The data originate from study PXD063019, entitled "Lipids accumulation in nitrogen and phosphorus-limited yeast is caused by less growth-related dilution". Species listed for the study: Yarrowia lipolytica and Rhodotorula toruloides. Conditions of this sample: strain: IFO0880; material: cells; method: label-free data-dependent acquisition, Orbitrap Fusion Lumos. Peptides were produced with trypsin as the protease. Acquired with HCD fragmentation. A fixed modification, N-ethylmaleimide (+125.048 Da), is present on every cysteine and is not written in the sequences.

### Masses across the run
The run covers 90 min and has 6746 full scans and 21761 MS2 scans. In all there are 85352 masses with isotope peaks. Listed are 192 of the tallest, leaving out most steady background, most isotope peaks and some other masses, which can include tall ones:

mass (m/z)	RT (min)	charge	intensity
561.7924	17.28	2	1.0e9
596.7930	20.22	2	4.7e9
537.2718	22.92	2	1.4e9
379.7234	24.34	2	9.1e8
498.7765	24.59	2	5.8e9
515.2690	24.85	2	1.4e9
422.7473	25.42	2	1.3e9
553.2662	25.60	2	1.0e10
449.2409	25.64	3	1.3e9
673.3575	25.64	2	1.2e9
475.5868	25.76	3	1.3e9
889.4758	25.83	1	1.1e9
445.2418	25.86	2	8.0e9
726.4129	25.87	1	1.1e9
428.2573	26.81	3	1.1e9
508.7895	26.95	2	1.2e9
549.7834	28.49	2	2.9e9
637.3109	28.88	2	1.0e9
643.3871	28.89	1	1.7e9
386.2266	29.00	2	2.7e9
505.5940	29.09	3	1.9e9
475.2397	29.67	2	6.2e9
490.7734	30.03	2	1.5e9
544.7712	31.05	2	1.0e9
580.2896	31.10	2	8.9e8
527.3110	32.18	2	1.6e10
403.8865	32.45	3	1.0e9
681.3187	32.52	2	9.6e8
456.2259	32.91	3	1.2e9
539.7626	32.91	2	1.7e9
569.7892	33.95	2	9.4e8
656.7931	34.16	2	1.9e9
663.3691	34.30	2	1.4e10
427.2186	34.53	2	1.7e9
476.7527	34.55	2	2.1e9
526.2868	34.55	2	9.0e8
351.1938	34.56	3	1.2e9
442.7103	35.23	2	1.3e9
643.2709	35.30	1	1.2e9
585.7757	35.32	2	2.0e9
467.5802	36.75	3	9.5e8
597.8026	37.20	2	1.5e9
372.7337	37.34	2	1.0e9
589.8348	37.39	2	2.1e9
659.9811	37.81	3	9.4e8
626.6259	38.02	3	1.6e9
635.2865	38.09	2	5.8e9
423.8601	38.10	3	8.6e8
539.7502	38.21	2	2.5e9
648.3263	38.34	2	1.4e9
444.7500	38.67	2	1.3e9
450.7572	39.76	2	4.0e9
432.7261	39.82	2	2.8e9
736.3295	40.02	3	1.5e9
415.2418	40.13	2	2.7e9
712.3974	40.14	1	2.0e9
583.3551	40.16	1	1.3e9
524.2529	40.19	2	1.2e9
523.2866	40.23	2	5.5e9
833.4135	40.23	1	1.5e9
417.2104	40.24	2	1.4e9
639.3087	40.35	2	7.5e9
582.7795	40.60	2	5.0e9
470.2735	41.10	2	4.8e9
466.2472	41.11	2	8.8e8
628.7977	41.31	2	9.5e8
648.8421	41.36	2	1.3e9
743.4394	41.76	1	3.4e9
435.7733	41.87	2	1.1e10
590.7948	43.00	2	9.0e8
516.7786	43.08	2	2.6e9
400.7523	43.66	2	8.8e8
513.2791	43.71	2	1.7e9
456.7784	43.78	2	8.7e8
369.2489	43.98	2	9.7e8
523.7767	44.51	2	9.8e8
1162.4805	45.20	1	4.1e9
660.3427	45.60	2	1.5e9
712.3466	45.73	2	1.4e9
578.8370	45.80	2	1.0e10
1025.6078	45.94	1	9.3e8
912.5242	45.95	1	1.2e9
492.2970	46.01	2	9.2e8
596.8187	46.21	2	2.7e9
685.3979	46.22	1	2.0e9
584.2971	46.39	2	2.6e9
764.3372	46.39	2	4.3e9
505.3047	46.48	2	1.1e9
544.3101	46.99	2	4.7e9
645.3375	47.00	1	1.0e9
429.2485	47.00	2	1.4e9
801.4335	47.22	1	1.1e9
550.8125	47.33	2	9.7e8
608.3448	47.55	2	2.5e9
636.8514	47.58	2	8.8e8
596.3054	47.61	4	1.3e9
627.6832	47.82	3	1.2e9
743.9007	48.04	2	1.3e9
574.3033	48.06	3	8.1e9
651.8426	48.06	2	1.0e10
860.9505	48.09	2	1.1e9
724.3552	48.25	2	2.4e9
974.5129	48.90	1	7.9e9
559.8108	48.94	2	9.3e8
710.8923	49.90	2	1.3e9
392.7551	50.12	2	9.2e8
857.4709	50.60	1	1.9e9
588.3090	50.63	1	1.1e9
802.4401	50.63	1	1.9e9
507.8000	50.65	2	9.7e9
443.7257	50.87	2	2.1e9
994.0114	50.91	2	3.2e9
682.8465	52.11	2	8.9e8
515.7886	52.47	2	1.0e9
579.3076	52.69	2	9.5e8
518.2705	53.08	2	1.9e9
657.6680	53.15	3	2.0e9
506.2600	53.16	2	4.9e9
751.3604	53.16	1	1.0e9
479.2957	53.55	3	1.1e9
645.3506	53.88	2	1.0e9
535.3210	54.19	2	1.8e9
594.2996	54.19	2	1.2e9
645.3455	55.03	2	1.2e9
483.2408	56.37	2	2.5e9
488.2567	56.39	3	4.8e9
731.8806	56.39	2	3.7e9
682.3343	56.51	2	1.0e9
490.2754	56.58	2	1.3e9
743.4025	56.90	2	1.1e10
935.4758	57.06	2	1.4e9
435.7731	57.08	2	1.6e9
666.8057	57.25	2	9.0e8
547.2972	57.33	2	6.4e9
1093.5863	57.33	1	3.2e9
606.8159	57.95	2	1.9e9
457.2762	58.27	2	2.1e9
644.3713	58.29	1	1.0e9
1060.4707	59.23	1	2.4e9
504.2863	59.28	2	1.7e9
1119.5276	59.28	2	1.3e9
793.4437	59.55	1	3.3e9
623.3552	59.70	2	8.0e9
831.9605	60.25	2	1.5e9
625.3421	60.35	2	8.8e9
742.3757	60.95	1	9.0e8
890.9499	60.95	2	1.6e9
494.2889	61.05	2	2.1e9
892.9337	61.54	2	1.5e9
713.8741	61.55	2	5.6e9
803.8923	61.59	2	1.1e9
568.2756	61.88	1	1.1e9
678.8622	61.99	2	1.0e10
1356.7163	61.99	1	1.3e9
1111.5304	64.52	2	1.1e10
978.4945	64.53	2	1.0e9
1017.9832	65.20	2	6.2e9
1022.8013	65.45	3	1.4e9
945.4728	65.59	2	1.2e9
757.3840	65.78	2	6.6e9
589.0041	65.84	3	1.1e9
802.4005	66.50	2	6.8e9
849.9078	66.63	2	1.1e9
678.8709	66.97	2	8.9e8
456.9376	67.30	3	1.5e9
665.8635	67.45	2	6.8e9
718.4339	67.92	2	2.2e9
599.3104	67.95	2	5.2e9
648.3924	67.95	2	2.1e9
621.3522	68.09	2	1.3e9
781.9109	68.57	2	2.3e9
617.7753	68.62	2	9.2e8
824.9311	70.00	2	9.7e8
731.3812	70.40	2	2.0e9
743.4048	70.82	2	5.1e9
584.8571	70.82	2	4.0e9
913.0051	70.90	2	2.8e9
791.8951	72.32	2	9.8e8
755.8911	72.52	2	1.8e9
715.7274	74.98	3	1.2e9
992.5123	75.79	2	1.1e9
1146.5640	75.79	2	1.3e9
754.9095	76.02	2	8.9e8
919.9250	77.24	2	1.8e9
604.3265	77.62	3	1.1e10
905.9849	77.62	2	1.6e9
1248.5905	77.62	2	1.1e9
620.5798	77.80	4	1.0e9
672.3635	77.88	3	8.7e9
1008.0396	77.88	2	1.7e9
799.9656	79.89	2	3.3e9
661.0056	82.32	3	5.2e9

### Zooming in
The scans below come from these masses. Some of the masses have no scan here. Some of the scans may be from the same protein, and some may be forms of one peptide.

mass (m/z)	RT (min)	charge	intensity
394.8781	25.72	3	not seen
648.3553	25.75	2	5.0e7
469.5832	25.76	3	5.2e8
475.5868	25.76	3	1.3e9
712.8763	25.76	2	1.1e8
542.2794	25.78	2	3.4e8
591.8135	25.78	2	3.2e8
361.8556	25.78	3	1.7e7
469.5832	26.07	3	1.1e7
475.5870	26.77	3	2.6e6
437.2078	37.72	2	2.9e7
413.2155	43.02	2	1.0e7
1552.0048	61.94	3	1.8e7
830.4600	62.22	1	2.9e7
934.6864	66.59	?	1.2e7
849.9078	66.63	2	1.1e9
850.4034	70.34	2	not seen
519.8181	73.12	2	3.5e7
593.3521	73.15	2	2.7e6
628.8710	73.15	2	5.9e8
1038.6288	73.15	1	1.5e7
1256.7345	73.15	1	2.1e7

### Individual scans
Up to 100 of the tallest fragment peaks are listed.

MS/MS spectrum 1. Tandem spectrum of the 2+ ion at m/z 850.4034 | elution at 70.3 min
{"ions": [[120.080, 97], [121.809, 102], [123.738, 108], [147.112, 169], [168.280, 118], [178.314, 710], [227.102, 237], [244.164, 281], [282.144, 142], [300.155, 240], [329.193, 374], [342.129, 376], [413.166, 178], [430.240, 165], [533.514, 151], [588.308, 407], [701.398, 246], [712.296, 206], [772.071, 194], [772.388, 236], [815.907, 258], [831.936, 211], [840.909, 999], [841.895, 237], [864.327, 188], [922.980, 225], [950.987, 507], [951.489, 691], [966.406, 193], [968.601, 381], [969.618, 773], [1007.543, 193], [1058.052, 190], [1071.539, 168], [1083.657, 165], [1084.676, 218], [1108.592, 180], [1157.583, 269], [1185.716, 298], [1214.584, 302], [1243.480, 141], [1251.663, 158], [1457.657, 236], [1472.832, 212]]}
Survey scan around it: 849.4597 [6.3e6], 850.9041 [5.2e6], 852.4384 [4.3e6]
Hits:
* QLDQGCDLLSATPGR as its M+1 isotope | low
* Q(deam)LDQGCDLLSATPGR | very low
* QLDQ(deam)GCDLLSATPGR | very low
Deamidation and a 13C precursor both add about 1 Da.
Annotated peaks (first sequence): 840.909 parent-H2O^2 | 588.308 y6 | 329.193 y3 | 1214.584 y11 | 1157.583 y10 | 701.398 y7 | 1457.657 y13 | 430.240 y4

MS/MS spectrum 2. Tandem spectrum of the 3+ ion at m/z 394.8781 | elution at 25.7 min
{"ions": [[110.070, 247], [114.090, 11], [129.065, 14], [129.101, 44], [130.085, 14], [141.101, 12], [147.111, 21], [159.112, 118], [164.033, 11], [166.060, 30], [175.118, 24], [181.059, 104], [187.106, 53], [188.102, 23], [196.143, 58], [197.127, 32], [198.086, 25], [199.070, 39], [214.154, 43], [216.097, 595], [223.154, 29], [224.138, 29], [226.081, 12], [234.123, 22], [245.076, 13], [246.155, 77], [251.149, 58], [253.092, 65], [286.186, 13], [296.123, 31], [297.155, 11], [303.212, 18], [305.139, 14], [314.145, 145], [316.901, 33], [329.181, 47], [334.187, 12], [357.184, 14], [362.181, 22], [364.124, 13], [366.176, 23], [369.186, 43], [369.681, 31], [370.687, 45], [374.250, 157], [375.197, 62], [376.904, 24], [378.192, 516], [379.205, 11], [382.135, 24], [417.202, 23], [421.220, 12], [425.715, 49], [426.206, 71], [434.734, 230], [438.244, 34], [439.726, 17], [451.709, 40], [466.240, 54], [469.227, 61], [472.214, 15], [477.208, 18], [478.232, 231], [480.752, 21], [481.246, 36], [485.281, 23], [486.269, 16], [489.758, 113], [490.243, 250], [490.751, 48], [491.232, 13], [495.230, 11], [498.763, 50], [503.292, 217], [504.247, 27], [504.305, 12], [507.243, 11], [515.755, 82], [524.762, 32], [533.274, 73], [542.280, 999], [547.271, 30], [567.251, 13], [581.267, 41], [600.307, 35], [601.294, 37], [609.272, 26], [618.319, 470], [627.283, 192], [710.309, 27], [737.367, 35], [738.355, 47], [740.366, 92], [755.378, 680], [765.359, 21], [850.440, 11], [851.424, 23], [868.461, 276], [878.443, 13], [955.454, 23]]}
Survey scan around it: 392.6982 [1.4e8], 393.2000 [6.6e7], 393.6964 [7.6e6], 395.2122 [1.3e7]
Hits:
* VSQIHDEARK | high
Annotated peaks: 542.280 y9^2 | 755.378 y6 | 216.097 internal-SQ | 378.192 y6^2 | 618.319 y5 | 868.461 y7 | 110.070 imm. H | 434.734 y7^2 | 503.292 y4 | 374.250 y3 | 159.112 a2 | 489.758 y8-H2O^2 | 533.274 y9-H2O^2 | 253.092 internal-HD | 251.149 internal-IH | 466.240 internal-SQIH | 187.106 b2 | 498.763 y8^2 | 738.355 y6-NH3 | 329.181 internal-SQI | 129.101 y1-H2O | 369.186 y6-H2O^2 | 601.294 y5-NH3 | 600.307 y5-H2O | 737.367 y6-H2O | 369.681 y6-NH3^2 | 223.154 internal-IH-CO | 198.086 internal-SQ-H2O | 382.135 internal-HDE | 485.281 y4-H2O | 366.176 internal-IHD | 188.102 internal-SQ-CO | 147.111 y1 | 303.212 y2 | 486.269 y4-NH3 | 472.214 internal-DEAR | 130.085 y1-NH3 | 357.184 internal-EAR | 245.076 internal-DE | 364.124 internal-HDE-H2O | 286.186 y2-NH3 | 297.155 b3-H2O | 379.205 internal-QIH

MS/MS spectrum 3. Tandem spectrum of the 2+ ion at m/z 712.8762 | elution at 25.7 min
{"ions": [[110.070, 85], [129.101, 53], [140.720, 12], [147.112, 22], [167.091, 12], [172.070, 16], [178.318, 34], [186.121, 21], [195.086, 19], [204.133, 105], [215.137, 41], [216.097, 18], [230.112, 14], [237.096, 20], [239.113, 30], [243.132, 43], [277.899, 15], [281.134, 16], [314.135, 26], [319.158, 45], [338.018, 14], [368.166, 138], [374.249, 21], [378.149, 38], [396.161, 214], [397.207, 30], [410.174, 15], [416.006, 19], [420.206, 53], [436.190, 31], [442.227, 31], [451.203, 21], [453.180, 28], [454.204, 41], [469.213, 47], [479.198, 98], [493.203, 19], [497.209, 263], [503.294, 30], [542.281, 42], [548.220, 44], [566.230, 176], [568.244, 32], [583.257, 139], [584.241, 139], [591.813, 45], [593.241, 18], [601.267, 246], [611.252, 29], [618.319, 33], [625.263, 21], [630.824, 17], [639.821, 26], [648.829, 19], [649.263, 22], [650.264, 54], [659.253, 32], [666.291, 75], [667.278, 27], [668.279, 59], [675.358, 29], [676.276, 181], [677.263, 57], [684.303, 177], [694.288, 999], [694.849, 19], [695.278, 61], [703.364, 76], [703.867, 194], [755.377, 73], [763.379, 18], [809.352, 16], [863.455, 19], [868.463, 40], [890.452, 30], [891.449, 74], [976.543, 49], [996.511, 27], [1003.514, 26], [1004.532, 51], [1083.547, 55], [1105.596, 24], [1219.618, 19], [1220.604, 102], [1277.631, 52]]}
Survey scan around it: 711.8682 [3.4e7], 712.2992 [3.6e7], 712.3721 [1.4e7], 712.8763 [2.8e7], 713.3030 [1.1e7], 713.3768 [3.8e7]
Against scan 2, the neutral mass is about 242.13 Da heavier. Shared peaks include scan 2's y1, y3, y4, y5, y6, y7 and y9^2.
Hits:
* ELVSQIHDEARK | fairly high
Annotated peaks: 703.867 parent-H2O^2 | 110.070 imm. H | 755.377 y6 | 1083.547 y9 | 129.101 y1-H2O | 591.813 y10^2 | 243.132 b2 | 542.281 y9^2 | 215.137 a2 | 868.463 y7 | 618.319 y5 | 503.294 y4 | 996.511 y8 | 639.821 b11^2 | 147.112 y1 | 374.249 y3 | 630.824 b11-H2O^2

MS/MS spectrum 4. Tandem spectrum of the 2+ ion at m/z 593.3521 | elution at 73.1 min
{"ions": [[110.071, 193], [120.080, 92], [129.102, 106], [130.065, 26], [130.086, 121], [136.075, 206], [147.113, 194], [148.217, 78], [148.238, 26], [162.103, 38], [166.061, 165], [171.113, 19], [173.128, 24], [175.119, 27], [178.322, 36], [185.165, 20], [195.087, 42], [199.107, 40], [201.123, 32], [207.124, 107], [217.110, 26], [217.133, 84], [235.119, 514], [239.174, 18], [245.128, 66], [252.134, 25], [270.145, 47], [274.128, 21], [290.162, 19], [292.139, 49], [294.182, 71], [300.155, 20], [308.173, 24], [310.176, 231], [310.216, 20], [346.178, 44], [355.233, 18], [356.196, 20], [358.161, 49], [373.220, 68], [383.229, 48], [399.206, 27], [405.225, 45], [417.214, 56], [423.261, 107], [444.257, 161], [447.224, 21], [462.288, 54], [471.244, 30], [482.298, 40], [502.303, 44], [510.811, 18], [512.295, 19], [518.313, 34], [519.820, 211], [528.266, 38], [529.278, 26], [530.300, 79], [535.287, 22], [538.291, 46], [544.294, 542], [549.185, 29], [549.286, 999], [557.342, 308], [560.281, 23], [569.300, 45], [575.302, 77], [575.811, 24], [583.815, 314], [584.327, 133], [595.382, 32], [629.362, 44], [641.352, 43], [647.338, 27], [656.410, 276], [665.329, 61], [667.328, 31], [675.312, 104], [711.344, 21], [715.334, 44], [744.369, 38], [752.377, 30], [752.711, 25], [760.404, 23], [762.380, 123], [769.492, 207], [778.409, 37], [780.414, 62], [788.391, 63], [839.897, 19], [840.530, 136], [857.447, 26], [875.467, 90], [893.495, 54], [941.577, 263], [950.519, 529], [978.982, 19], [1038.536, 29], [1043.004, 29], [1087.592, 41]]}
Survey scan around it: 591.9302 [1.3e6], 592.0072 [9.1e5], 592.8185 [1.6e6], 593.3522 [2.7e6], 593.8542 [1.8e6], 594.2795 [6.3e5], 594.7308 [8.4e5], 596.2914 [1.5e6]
Hits:
* FPTALVLAPTR | high
Annotated peaks: 557.342 y5 | 656.410 y6 | 941.577 y9 | 519.820 y10^2 | 769.492 y7 | 444.257 y4 | 840.530 y8 | 120.080 imm. F | 217.133 a2 | 530.300 b5 | 373.220 y3 | 245.128 b2 | 417.214 b4 | 462.288 y9-H2O^2 | 383.229 internal-PTAL | 270.145 internal-PTA | 346.178 b3 | 629.362 b6 | 502.303 a5 | 482.298 internal-PTALV | 595.382 internal-PTALVL | 175.119 y1 | 399.206 b4-H2O | 252.134 internal-PTA-H2O | 356.196 y3-NH3 | 510.811 y10-H2O^2

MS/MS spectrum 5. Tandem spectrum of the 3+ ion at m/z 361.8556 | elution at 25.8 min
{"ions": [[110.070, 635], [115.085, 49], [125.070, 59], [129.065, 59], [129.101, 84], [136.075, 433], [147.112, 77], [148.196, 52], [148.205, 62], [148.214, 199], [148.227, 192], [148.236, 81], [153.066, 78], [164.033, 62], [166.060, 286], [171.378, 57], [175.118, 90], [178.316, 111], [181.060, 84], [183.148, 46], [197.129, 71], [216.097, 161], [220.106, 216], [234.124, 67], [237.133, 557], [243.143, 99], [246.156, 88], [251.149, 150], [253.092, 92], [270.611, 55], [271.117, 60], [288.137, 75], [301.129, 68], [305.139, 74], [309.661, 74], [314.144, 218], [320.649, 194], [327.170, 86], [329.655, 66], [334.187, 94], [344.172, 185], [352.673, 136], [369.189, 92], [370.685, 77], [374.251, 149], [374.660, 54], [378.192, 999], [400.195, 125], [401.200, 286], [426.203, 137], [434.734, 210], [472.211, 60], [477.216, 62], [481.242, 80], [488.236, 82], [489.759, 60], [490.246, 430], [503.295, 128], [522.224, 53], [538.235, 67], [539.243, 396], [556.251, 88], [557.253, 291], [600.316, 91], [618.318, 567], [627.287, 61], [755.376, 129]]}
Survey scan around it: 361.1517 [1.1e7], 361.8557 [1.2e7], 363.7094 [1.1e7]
Relative to scan 2, this peptide measures about 99.07 Da lighter. Shared peaks include scan 2's y1, y3, y4, y5, y6, y6^2 and y7^2.
Hits:
* SQIHDEARK | high
Annotated peaks: 378.192 y6^2 | 110.070 imm. H | 618.318 y5 | 490.246 y8-NH3^2 | 434.734 y7^2 | 216.097 b2 | 374.251 y3 | 755.376 y6 | 503.295 y4 | 243.143 y4-H2O^2 | 369.189 y6-H2O^2 | 129.101 y1-H2O | 147.112 y1 | 309.661 y5^2 | 472.211 internal-DEAR | 489.759 y8-H2O^2

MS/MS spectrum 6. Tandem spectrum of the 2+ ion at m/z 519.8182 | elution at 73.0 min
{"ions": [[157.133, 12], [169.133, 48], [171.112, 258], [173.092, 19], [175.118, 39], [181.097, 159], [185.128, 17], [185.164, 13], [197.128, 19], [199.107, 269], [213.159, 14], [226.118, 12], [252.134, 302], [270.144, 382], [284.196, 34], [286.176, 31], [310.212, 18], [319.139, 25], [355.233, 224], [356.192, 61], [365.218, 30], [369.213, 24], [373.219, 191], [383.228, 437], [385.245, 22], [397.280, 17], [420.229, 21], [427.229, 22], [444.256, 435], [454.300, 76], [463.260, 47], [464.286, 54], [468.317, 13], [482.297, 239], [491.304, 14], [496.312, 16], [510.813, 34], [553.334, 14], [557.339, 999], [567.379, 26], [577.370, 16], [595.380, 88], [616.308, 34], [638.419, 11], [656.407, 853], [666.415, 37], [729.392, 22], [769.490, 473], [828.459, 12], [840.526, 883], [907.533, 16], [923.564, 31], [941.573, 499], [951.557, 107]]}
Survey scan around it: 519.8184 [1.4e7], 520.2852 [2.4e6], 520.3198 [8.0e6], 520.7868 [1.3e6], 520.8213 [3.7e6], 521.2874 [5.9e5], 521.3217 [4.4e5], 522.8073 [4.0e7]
Compared with scan 4, this peptide measures about 147.07 Da lighter. Recurring here: that scan's y1, y3, y4, y5, y6, y7, y8 and y9. Shifted by that mass: that scan's b3 to 199.107 (b2 here), b4 to 270.144 (b3 here), b5 to 383.228 (b4 here), b6 to 482.297 (b5 here).
Hits:
* PTALVLAPTR | high
Annotated peaks: 557.339 y5 | 840.526 y8 | 656.407 y6 | 941.573 y9 | 769.490 y7 | 383.228 b4 | 444.256 y4 | 270.144 b3 | 252.134 b3-H2O | 199.107 b2 | 171.112 a2 | 482.297 b5 | 355.233 a4 | 373.219 y3 | 181.097 b2-H2O | 595.380 b6 | 454.300 a5 | 356.192 y3-NH3 | 464.286 b5-H2O | 175.118 y1 | 666.415 b7 | 284.196 internal-ALV | 510.813 parent-H2O^2 | 923.564 y9-H2O | 286.176 internal-TAL | 365.218 b4-H2O | 385.245 y7^2 | 427.229 y4-NH3 | 173.092 internal-TA | 185.128 internal-AL | 397.280 internal-ALVL | 577.370 b6-H2O | 213.159 internal-LV | 185.164 internal-LV-CO | 157.133 internal-AL-CO | 638.419 a7

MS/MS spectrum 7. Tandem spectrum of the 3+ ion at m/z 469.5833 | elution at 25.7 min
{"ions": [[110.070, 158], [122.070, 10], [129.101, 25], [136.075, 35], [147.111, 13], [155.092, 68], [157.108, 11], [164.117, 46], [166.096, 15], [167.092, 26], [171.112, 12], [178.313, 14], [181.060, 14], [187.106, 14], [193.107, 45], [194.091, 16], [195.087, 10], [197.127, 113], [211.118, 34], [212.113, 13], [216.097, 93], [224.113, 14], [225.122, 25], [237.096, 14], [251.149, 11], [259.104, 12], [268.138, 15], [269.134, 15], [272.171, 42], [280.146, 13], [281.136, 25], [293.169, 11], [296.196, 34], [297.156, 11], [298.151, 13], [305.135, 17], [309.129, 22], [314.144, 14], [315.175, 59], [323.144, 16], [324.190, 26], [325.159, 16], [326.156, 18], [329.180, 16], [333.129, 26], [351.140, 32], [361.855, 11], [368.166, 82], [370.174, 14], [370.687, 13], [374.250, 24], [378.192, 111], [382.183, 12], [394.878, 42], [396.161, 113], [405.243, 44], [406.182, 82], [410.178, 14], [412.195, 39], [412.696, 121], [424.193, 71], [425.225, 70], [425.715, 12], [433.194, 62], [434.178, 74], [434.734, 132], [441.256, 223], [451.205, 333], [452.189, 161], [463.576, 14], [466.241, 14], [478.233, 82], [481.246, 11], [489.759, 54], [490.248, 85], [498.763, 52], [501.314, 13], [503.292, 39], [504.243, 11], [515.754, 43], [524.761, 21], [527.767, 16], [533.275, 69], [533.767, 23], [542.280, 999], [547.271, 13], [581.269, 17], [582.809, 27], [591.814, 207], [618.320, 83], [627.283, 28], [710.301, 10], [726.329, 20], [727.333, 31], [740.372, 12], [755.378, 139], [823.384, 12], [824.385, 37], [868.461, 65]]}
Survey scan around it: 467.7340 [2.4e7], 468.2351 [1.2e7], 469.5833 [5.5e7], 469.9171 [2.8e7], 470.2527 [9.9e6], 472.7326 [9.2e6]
Compared with scan 3, this peptide measures about 18.01 Da lighter. Shared peaks include scan 3's y1, y3, y4, y5, y6, y7, y9^2 and y10^2. Moved by the same mass: that scan's b2 to 225.122.
Hits:
* (pyro)-ELVSQIHDEARK | medium
Annotated peaks: 542.280 y9^2 | 591.814 y10^2 | 110.070 imm. H | 755.378 y6 | 434.734 y7^2 | 197.127 a2 | 378.192 y6^2 | 216.097 internal-SQ | 490.248 y8-NH3^2 | 618.320 y5 | 533.275 y9-H2O^2 | 868.461 y7 | 489.759 y8-H2O^2 | 498.763 y8^2 | 394.878 y10^3 | 503.292 y4 | 296.196 a3 | 582.809 y10-H2O^2 | 324.190 b3 | 225.122 b2 | 129.101 y1-H2O | 374.250 y3 | 533.767 y9-NH3^2 | 329.180 internal-SQI | 463.576 parent-H2O^3 | 466.241 internal-SQIH | 187.106 internal-VS | 147.111 y1 | 361.855 y9^3 | 251.149 internal-IH

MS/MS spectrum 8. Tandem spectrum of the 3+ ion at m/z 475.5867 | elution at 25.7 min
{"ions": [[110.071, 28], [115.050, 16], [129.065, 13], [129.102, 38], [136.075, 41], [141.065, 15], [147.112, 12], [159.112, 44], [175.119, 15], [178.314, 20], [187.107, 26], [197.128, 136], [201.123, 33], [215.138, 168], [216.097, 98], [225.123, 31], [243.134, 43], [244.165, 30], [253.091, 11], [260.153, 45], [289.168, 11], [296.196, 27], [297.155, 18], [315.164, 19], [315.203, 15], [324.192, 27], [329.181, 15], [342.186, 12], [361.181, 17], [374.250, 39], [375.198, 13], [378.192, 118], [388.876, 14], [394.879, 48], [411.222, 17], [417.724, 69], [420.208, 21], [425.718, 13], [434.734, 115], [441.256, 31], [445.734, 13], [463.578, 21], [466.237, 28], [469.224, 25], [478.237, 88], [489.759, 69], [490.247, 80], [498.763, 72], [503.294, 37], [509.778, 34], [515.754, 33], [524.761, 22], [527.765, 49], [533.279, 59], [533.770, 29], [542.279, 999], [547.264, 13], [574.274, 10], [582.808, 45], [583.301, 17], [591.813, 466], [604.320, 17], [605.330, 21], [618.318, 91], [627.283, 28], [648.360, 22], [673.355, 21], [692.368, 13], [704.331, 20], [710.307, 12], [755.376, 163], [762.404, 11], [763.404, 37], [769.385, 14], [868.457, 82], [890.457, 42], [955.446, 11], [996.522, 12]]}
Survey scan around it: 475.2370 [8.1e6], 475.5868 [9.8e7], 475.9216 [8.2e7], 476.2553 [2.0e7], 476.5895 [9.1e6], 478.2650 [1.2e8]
Same neutral mass as scan 3, in a different charge state and at about the same time. The peaks in common include that scan's y3, y4, y5, y6, y7, y8, y9^2 and y10^2.
Hits:
* ELVSQIHDEARK | high
Annotated peaks: 542.279 y9^2 | 591.813 y10^2 | 215.138 a2 | 755.376 y6 | 378.192 y6^2 | 434.734 y7^2 | 216.097 internal-SQ | 618.318 y5 | 868.457 y7 | 490.247 y8-NH3^2 | 498.763 y8^2 | 489.759 y8-H2O^2 | 533.279 y9-H2O^2 | 394.879 y10^3 | 582.808 y10-H2O^2 | 159.112 internal-VS-CO | 243.134 b2 | 374.250 y3 | 129.102 y1-H2O | 503.294 y4 | 225.123 b2-H2O | 533.770 y9-NH3^2 | 466.237 internal-SQIH | 110.071 imm. H | 324.192 b3-H2O | 187.107 internal-VS | 648.360 y11^2 | 315.164 internal-VSQ | 297.155 internal-VSQ-H2O | 411.222 b4-H2O | 583.301 y10-NH3^2 | 329.181 internal-SQI | 996.522 y8 | 147.112 y1 | 253.091 internal-HD

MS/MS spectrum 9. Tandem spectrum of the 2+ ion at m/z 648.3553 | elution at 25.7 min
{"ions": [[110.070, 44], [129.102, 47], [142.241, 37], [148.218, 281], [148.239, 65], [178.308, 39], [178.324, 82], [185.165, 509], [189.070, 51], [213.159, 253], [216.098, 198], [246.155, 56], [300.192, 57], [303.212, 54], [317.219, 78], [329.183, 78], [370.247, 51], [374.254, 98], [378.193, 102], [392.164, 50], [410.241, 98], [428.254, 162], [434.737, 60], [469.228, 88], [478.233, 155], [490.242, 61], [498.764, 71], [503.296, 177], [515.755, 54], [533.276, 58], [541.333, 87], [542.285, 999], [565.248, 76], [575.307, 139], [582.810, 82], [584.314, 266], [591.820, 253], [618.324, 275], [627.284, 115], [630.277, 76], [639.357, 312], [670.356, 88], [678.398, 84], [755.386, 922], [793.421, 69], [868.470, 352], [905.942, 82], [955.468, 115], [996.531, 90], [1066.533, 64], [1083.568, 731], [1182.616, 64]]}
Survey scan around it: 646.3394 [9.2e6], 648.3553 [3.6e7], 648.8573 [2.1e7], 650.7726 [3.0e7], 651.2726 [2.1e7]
Relative to scan 2, the neutral mass is about 113.08 Da heavier. The peaks in common include that scan's y4, y5, y6, y6^2, y7, y7^2, y8^2 and y9^2. Moved by the same mass: that scan's b2 to 300.192 (b3 here).
Hits:
* LVSQIHDEARK | high
Annotated peaks: 542.285 y9^2 | 755.386 y6 | 1083.568 y9 | 185.165 a2 | 868.470 y7 | 639.357 parent-H2O^2 | 618.324 y5 | 213.159 b2 | 591.820 y10^2 | 216.098 internal-SQ | 503.296 y4 | 428.254 b4 | 575.307 b10^2 | 378.193 y6^2 | 374.254 y3 | 410.241 b4-H2O | 996.531 y8 | 541.333 b5 | 678.398 b6 | 582.810 y10-H2O^2 | 329.183 internal-SQI | 498.764 y8^2 | 793.421 b7 | 1066.533 y9-NH3 | 1182.616 y10 | 434.737 y7^2 | 533.276 y9-H2O^2 | 300.192 b3 | 303.212 y2 | 129.102 y1-H2O | 110.070 imm. H

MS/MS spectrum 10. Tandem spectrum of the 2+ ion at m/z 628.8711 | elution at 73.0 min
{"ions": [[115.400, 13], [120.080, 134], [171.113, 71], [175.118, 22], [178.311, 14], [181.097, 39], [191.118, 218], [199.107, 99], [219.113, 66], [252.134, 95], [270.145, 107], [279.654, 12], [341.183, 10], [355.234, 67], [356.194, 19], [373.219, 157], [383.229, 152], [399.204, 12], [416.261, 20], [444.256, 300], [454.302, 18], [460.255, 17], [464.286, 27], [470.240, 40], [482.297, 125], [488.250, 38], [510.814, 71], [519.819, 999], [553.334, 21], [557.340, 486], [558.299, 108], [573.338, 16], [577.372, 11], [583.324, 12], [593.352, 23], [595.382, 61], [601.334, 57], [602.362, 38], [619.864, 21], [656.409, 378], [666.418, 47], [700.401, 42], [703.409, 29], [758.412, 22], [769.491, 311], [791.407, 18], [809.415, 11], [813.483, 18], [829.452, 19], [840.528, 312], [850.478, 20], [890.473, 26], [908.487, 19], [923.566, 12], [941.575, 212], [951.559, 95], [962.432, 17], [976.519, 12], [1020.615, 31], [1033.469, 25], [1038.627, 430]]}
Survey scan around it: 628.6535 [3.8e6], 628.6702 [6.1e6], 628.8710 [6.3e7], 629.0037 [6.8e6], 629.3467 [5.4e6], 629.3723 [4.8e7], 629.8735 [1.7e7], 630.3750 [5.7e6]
Against scan 4, the neutral mass is about 71.04 Da heavier. The two peak together, so the shorter may have broken off the longer in the ion source. The peaks in common include that scan's y3, y4, y5, y6, y7, y8, y9 and y10^2. Shifted by that mass: that scan's b4 to 488.250 (b5 here), b5 to 601.334 (b6 here), b6 to 700.401 (b7 here).
Hits:
* AFPTALVLAPTR | high
Annotated peaks: 519.819 y10^2 | 557.340 y5 | 1038.627 y10 | 656.409 y6 | 840.528 y8 | 769.491 y7 | 444.256 y4 | 191.118 a2 | 941.575 y9 | 373.219 y3 | 383.229 internal-PTAL | 120.080 imm. F | 482.297 internal-PTALV | 270.145 internal-PTA | 199.107 internal-PT | 252.134 internal-PTA-H2O | 510.814 y10-H2O^2 | 171.113 internal-PT-CO | 219.113 b2 | 595.382 internal-PTALVL | 601.334 b6 | 700.401 b7 | 470.240 b5-H2O | 181.097 internal-PT-H2O | 488.250 b5 | 1020.615 y10-H2O | 593.352 y11^2 | 175.118 y1 | 619.864 parent-H2O^2 | 356.194 y3-NH3 | 813.483 b8 | 460.255 a5 | 573.338 a6 | 583.324 b6-H2O | 923.566 y9-H2O | 399.204 b4-H2O
Probably co-isolated: AAGYTHFDVAFTSVLQR (3+), giving 416.261 y3 | 602.362 y5 | 703.409 y6 | 850.478 y7 | 962.432 b9 | 1033.469 b10

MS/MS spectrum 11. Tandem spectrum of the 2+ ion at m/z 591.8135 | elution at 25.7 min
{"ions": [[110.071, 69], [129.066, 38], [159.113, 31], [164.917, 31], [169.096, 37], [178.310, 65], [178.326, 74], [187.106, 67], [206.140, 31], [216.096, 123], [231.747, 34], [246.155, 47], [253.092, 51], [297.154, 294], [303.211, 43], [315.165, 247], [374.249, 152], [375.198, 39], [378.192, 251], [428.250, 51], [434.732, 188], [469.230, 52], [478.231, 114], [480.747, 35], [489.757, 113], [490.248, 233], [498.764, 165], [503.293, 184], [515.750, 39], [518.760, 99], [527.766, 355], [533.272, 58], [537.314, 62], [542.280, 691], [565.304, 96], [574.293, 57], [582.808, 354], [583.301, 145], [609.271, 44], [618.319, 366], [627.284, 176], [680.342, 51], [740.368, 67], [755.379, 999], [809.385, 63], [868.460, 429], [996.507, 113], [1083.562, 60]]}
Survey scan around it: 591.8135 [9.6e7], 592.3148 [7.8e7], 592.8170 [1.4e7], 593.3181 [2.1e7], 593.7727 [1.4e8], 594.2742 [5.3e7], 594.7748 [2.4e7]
The same neutral mass as scan 2, in a different charge state and at about the same time. Recurring here: that scan's y4, y5, y6, y6^2, y7, y7^2, y8^2 and y9^2.
Hits:
* VSQIHDEARK | high
Annotated peaks: 755.379 y6 | 542.280 y9^2 | 868.460 y7 | 618.319 y5 | 582.808 parent-H2O^2 | 297.154 b3-H2O | 378.192 y6^2 | 315.165 b3 | 490.248 y8-NH3^2 | 434.732 y7^2 | 503.293 y4 | 498.764 y8^2 | 374.249 y3 | 583.301 parent-NH3^2 | 216.096 internal-SQ | 996.507 y8 | 489.757 y8-H2O^2 | 518.760 b9^2 | 565.304 b5 | 110.071 imm. H | 187.106 b2 | 809.385 b7 | 537.314 a5 | 1083.562 y9 | 533.272 y9-H2O^2 | 253.092 internal-HD | 428.250 b4 | 680.342 b6 | 303.211 y2 | 169.096 b2-H2O | 159.113 a2

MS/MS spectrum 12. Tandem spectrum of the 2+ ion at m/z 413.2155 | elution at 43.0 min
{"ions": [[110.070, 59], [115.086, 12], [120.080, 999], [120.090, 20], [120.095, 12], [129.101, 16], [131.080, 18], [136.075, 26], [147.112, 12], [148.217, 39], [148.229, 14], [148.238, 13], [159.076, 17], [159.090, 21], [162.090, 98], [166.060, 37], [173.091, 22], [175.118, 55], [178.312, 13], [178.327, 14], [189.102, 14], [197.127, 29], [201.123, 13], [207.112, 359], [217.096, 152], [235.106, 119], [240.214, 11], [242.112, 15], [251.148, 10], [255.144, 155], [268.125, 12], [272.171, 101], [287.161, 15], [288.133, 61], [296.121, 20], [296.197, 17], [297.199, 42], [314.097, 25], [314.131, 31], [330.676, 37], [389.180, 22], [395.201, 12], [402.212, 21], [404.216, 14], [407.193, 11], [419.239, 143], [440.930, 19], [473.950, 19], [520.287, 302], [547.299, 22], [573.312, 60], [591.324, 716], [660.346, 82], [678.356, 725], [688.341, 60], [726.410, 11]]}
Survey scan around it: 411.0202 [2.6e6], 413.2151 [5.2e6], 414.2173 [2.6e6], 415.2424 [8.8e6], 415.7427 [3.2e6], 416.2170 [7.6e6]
Hits:
* FSATFPR | high
Annotated peaks: 120.080 imm. F | 678.356 y6 | 591.324 y5 | 207.112 a2 | 520.287 y4 | 255.144 y2-NH3 | 217.096 b2-H2O | 419.239 y3 | 235.106 b2 | 272.171 y2 | 660.346 y6-H2O | 288.133 b3-H2O | 573.312 y5-H2O | 175.118 y1 | 330.676 y6-H2O^2 | 389.180 b4-H2O | 173.091 internal-AT | 402.212 y3-NH3 | 131.080 internal-SA-CO | 159.076 internal-SA | 287.161 y5-H2O^2 | 407.193 b4

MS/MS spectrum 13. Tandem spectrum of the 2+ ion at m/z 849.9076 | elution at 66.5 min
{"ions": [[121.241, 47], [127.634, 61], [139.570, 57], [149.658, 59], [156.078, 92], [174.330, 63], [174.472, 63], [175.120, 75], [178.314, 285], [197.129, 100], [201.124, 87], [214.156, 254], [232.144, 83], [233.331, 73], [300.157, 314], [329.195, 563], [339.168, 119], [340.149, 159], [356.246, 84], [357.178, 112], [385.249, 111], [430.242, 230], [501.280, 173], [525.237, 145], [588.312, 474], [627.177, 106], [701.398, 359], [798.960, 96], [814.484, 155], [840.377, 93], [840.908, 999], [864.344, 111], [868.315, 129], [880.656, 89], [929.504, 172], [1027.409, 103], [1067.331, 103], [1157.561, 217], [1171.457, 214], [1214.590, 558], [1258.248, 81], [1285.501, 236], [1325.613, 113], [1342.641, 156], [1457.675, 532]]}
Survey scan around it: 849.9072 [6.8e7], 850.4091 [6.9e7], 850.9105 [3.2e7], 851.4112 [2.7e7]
Hits:
* QLDQGCDLLSATPGR | high
Annotated peaks: 840.908 parent-H2O^2 | 329.195 y3 | 1214.590 y11 | 1457.675 y13 | 588.312 y6 | 701.398 y7 | 214.156 a2 | 430.242 y4 | 1157.561 y10 | 501.280 y5 | 929.504 y9 | 340.149 b3-NH3 | 1342.641 y12 | 814.484 y8 | 525.237 b5-NH3 | 868.315 b7-NH3 | 339.168 b3-H2O | 1325.613 y12-NH3 | 357.178 b3 | 385.249 internal-LLSA | 201.124 internal-LS | 232.144 y2 | 175.120 y1

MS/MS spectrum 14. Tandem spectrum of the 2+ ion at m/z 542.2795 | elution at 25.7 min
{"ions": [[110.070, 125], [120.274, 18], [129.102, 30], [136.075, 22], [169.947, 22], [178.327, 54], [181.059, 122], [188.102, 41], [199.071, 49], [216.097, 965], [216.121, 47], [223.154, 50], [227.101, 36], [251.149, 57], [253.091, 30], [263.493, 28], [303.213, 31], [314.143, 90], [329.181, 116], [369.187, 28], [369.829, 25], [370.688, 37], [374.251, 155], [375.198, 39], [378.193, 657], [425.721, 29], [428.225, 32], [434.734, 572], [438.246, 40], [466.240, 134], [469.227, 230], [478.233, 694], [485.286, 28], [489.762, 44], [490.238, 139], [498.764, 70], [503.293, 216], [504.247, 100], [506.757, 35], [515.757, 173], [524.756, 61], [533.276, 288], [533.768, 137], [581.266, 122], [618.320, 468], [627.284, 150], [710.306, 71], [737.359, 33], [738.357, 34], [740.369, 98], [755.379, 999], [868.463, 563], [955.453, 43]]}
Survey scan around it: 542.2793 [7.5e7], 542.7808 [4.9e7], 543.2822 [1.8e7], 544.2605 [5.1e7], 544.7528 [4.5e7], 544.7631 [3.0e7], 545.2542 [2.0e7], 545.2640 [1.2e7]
The same neutral mass as scan 5, at another charge and at about the same time. Recurring here: scan 5's b2, y3, y4, y5, y6, y6^2 and y7^2.
Hits:
* SQIHDEARK | high
Annotated peaks: 755.379 y6 | 216.097 b2 | 378.193 y6^2 | 434.734 y7^2 | 868.463 y7 | 618.320 y5 | 533.276 parent-H2O^2 | 469.227 b8^2 | 503.293 y4 | 374.251 y3 | 533.768 parent-NH3^2 | 466.240 b4 | 110.070 imm. H | 581.266 b5 | 329.181 b3 | 710.306 b6 | 498.764 y8^2 | 251.149 internal-IH | 223.154 internal-IH-CO | 199.071 b2-NH3 | 489.762 y8-H2O^2 | 188.102 a2 | 438.246 a4 | 738.357 y6-NH3 | 303.213 y2 | 129.102 y1-H2O | 253.091 internal-HD | 485.286 y4-H2O | 369.187 y6-H2O^2

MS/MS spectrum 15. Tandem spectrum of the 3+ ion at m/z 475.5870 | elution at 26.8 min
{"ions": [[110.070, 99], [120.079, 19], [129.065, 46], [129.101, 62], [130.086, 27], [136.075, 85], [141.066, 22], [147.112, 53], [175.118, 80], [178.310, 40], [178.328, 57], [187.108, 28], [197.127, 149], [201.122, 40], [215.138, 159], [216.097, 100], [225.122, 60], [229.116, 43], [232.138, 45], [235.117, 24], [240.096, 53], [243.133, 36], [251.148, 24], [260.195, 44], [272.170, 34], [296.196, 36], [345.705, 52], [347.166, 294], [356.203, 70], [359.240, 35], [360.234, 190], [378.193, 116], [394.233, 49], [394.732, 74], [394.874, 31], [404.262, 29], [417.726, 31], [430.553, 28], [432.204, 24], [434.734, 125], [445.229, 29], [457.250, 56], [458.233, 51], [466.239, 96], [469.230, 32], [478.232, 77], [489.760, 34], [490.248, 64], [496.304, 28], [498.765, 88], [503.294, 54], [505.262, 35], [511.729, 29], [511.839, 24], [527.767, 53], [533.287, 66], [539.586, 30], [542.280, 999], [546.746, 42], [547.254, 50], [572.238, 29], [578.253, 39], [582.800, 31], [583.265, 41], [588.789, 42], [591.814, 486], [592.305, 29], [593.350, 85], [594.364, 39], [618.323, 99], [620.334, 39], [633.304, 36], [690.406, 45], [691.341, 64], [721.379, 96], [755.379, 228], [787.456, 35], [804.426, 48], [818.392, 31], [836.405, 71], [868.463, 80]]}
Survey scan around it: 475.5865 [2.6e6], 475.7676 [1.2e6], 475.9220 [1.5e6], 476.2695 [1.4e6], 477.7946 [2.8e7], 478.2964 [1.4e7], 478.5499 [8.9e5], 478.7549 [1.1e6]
The same precursor as scan 8. Recurring here: scan 8's y5, y6, y6^2, y7, y7^2, y8^2, y9^2 and y10^2.
Hits:
* ELVSQIHDEARK | high
Annotated peaks: 542.280 y9^2 | 591.814 y10^2 | 755.379 y6 | 215.138 a2 | 434.734 y7^2 | 378.193 y6^2 | 216.097 internal-SQ | 110.070 imm. H | 618.323 y5 | 466.239 internal-SQIH | 498.765 y8^2 | 868.463 y7 | 490.248 y8-NH3^2 | 129.101 y1-H2O | 225.122 b2-H2O | 503.294 y4 | 147.112 y1 | 243.133 b2 | 489.760 y8-H2O^2 | 187.108 internal-VS | 130.086 y1-NH3 | 251.148 internal-IH

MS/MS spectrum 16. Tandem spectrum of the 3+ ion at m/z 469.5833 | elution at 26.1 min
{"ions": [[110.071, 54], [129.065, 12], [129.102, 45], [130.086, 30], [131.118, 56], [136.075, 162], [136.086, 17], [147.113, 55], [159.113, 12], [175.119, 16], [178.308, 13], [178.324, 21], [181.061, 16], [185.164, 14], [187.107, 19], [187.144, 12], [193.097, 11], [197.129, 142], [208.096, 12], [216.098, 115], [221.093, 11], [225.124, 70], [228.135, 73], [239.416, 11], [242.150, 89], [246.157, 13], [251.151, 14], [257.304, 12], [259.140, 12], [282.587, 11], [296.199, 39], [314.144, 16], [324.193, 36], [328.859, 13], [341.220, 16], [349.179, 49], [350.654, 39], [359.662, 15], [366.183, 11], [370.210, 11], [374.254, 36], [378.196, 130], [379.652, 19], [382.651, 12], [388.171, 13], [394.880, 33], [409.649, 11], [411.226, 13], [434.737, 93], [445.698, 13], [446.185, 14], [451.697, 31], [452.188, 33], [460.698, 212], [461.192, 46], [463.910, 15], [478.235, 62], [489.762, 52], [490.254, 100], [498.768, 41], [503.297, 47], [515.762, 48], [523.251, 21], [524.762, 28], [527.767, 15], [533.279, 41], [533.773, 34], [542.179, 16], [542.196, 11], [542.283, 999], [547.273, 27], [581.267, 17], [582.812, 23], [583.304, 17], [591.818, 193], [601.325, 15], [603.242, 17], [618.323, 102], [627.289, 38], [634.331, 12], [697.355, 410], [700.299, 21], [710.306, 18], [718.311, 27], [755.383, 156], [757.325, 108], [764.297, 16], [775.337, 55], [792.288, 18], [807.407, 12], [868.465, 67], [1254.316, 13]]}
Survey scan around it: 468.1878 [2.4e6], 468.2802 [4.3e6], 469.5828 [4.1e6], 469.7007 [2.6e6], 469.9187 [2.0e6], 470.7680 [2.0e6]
Compared with scan 3, the neutral mass is about 18.01 Da lighter. Recurring here: scan 3's y1, y3, y4, y5, y6, y7, y9^2 and y10^2. Moved by the same mass: that scan's b2 to 225.124.
Hits:
* (pyro)-ELVSQIHDEARK | medium
Annotated peaks: 542.283 y9^2 | 591.818 y10^2 | 755.383 y6 | 197.129 a2 | 378.196 y6^2 | 216.098 internal-SQ | 618.323 y5 | 490.254 y8-NH3^2 | 434.737 y7^2 | 242.150 internal-QI | 225.124 b2 | 868.465 y7 | 147.113 y1 | 110.071 imm. H | 489.762 y8-H2O^2 | 503.297 y4 | 129.102 y1-H2O | 533.279 y9-H2O^2 | 498.768 y8^2 | 296.199 a3 | 324.193 b3 | 374.254 y3 | 533.773 y9-NH3^2 | 394.880 y10^3 | 130.086 y1-NH3 | 582.812 y10-H2O^2 | 187.107 internal-VS | 583.304 y10-NH3^2 | 463.910 parent-NH3^3 | 251.151 internal-IH | 411.226 b4 | 159.113 internal-VS-CO

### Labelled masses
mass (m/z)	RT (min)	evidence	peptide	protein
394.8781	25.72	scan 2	VSQIHDEARK	RNA helicase (A0A0K3CDW2)
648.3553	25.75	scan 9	LVSQIHDEARK	RNA helicase (A0A0K3CDW2)
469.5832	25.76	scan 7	(pyro)-ELVSQIHDEARK (uncertain)	RNA helicase (A0A0K3CDW2), if the peptide is right
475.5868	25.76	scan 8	ELVSQIHDEARK	RNA helicase (A0A0K3CDW2)
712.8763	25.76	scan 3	ELVSQIHDEARK	RNA helicase (A0A0K3CDW2)
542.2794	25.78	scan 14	SQIHDEARK	RNA helicase (A0A0K3CDW2)
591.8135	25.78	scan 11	VSQIHDEARK	RNA helicase (A0A0K3CDW2)
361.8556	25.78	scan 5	SQIHDEARK	RNA helicase (A0A0K3CDW2)
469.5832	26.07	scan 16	(pyro)-ELVSQIHDEARK (uncertain)	RNA helicase (A0A0K3CDW2), if the peptide is right
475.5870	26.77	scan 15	ELVSQIHDEARK	RNA helicase (A0A0K3CDW2)
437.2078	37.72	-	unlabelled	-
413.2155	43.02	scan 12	FSATFPR	RNA helicase (A0A0K3CDW2)
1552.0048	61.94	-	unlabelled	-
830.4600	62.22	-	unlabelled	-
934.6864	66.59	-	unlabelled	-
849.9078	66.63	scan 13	QLDQGCDLLSATPGR	RNA helicase (A0A0K3CDW2)
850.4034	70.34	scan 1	QLDQGCDLLSATPGR as its M+1 isotope (uncertain)	RNA helicase (A0A0K3CDW2)
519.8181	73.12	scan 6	PTALVLAPTR	RNA helicase (A0A0K3CDW2)
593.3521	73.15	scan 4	FPTALVLAPTR	RNA helicase (A0A0K3CDW2)
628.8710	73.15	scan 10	AFPTALVLAPTR	RNA helicase (A0A0K3CDW2)
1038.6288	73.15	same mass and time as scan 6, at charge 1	PTALVLAPTR	RNA helicase (A0A0K3CDW2)
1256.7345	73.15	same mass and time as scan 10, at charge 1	AFPTALVLAPTR	RNA helicase (A0A0K3CDW2)

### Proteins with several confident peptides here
- Scans 1, 2, 3, 4, 5, 6, 8, 9, 10, 11, 12, 13, 14 and 15: 9 peptides of RNA helicase (FGENESH: predicted gene_2.381, A0A0K3CDW2). These scans cover residues 259-282, 306-320 and 375-381 of its 659 residues. Scans 7 and 16 may belong here too.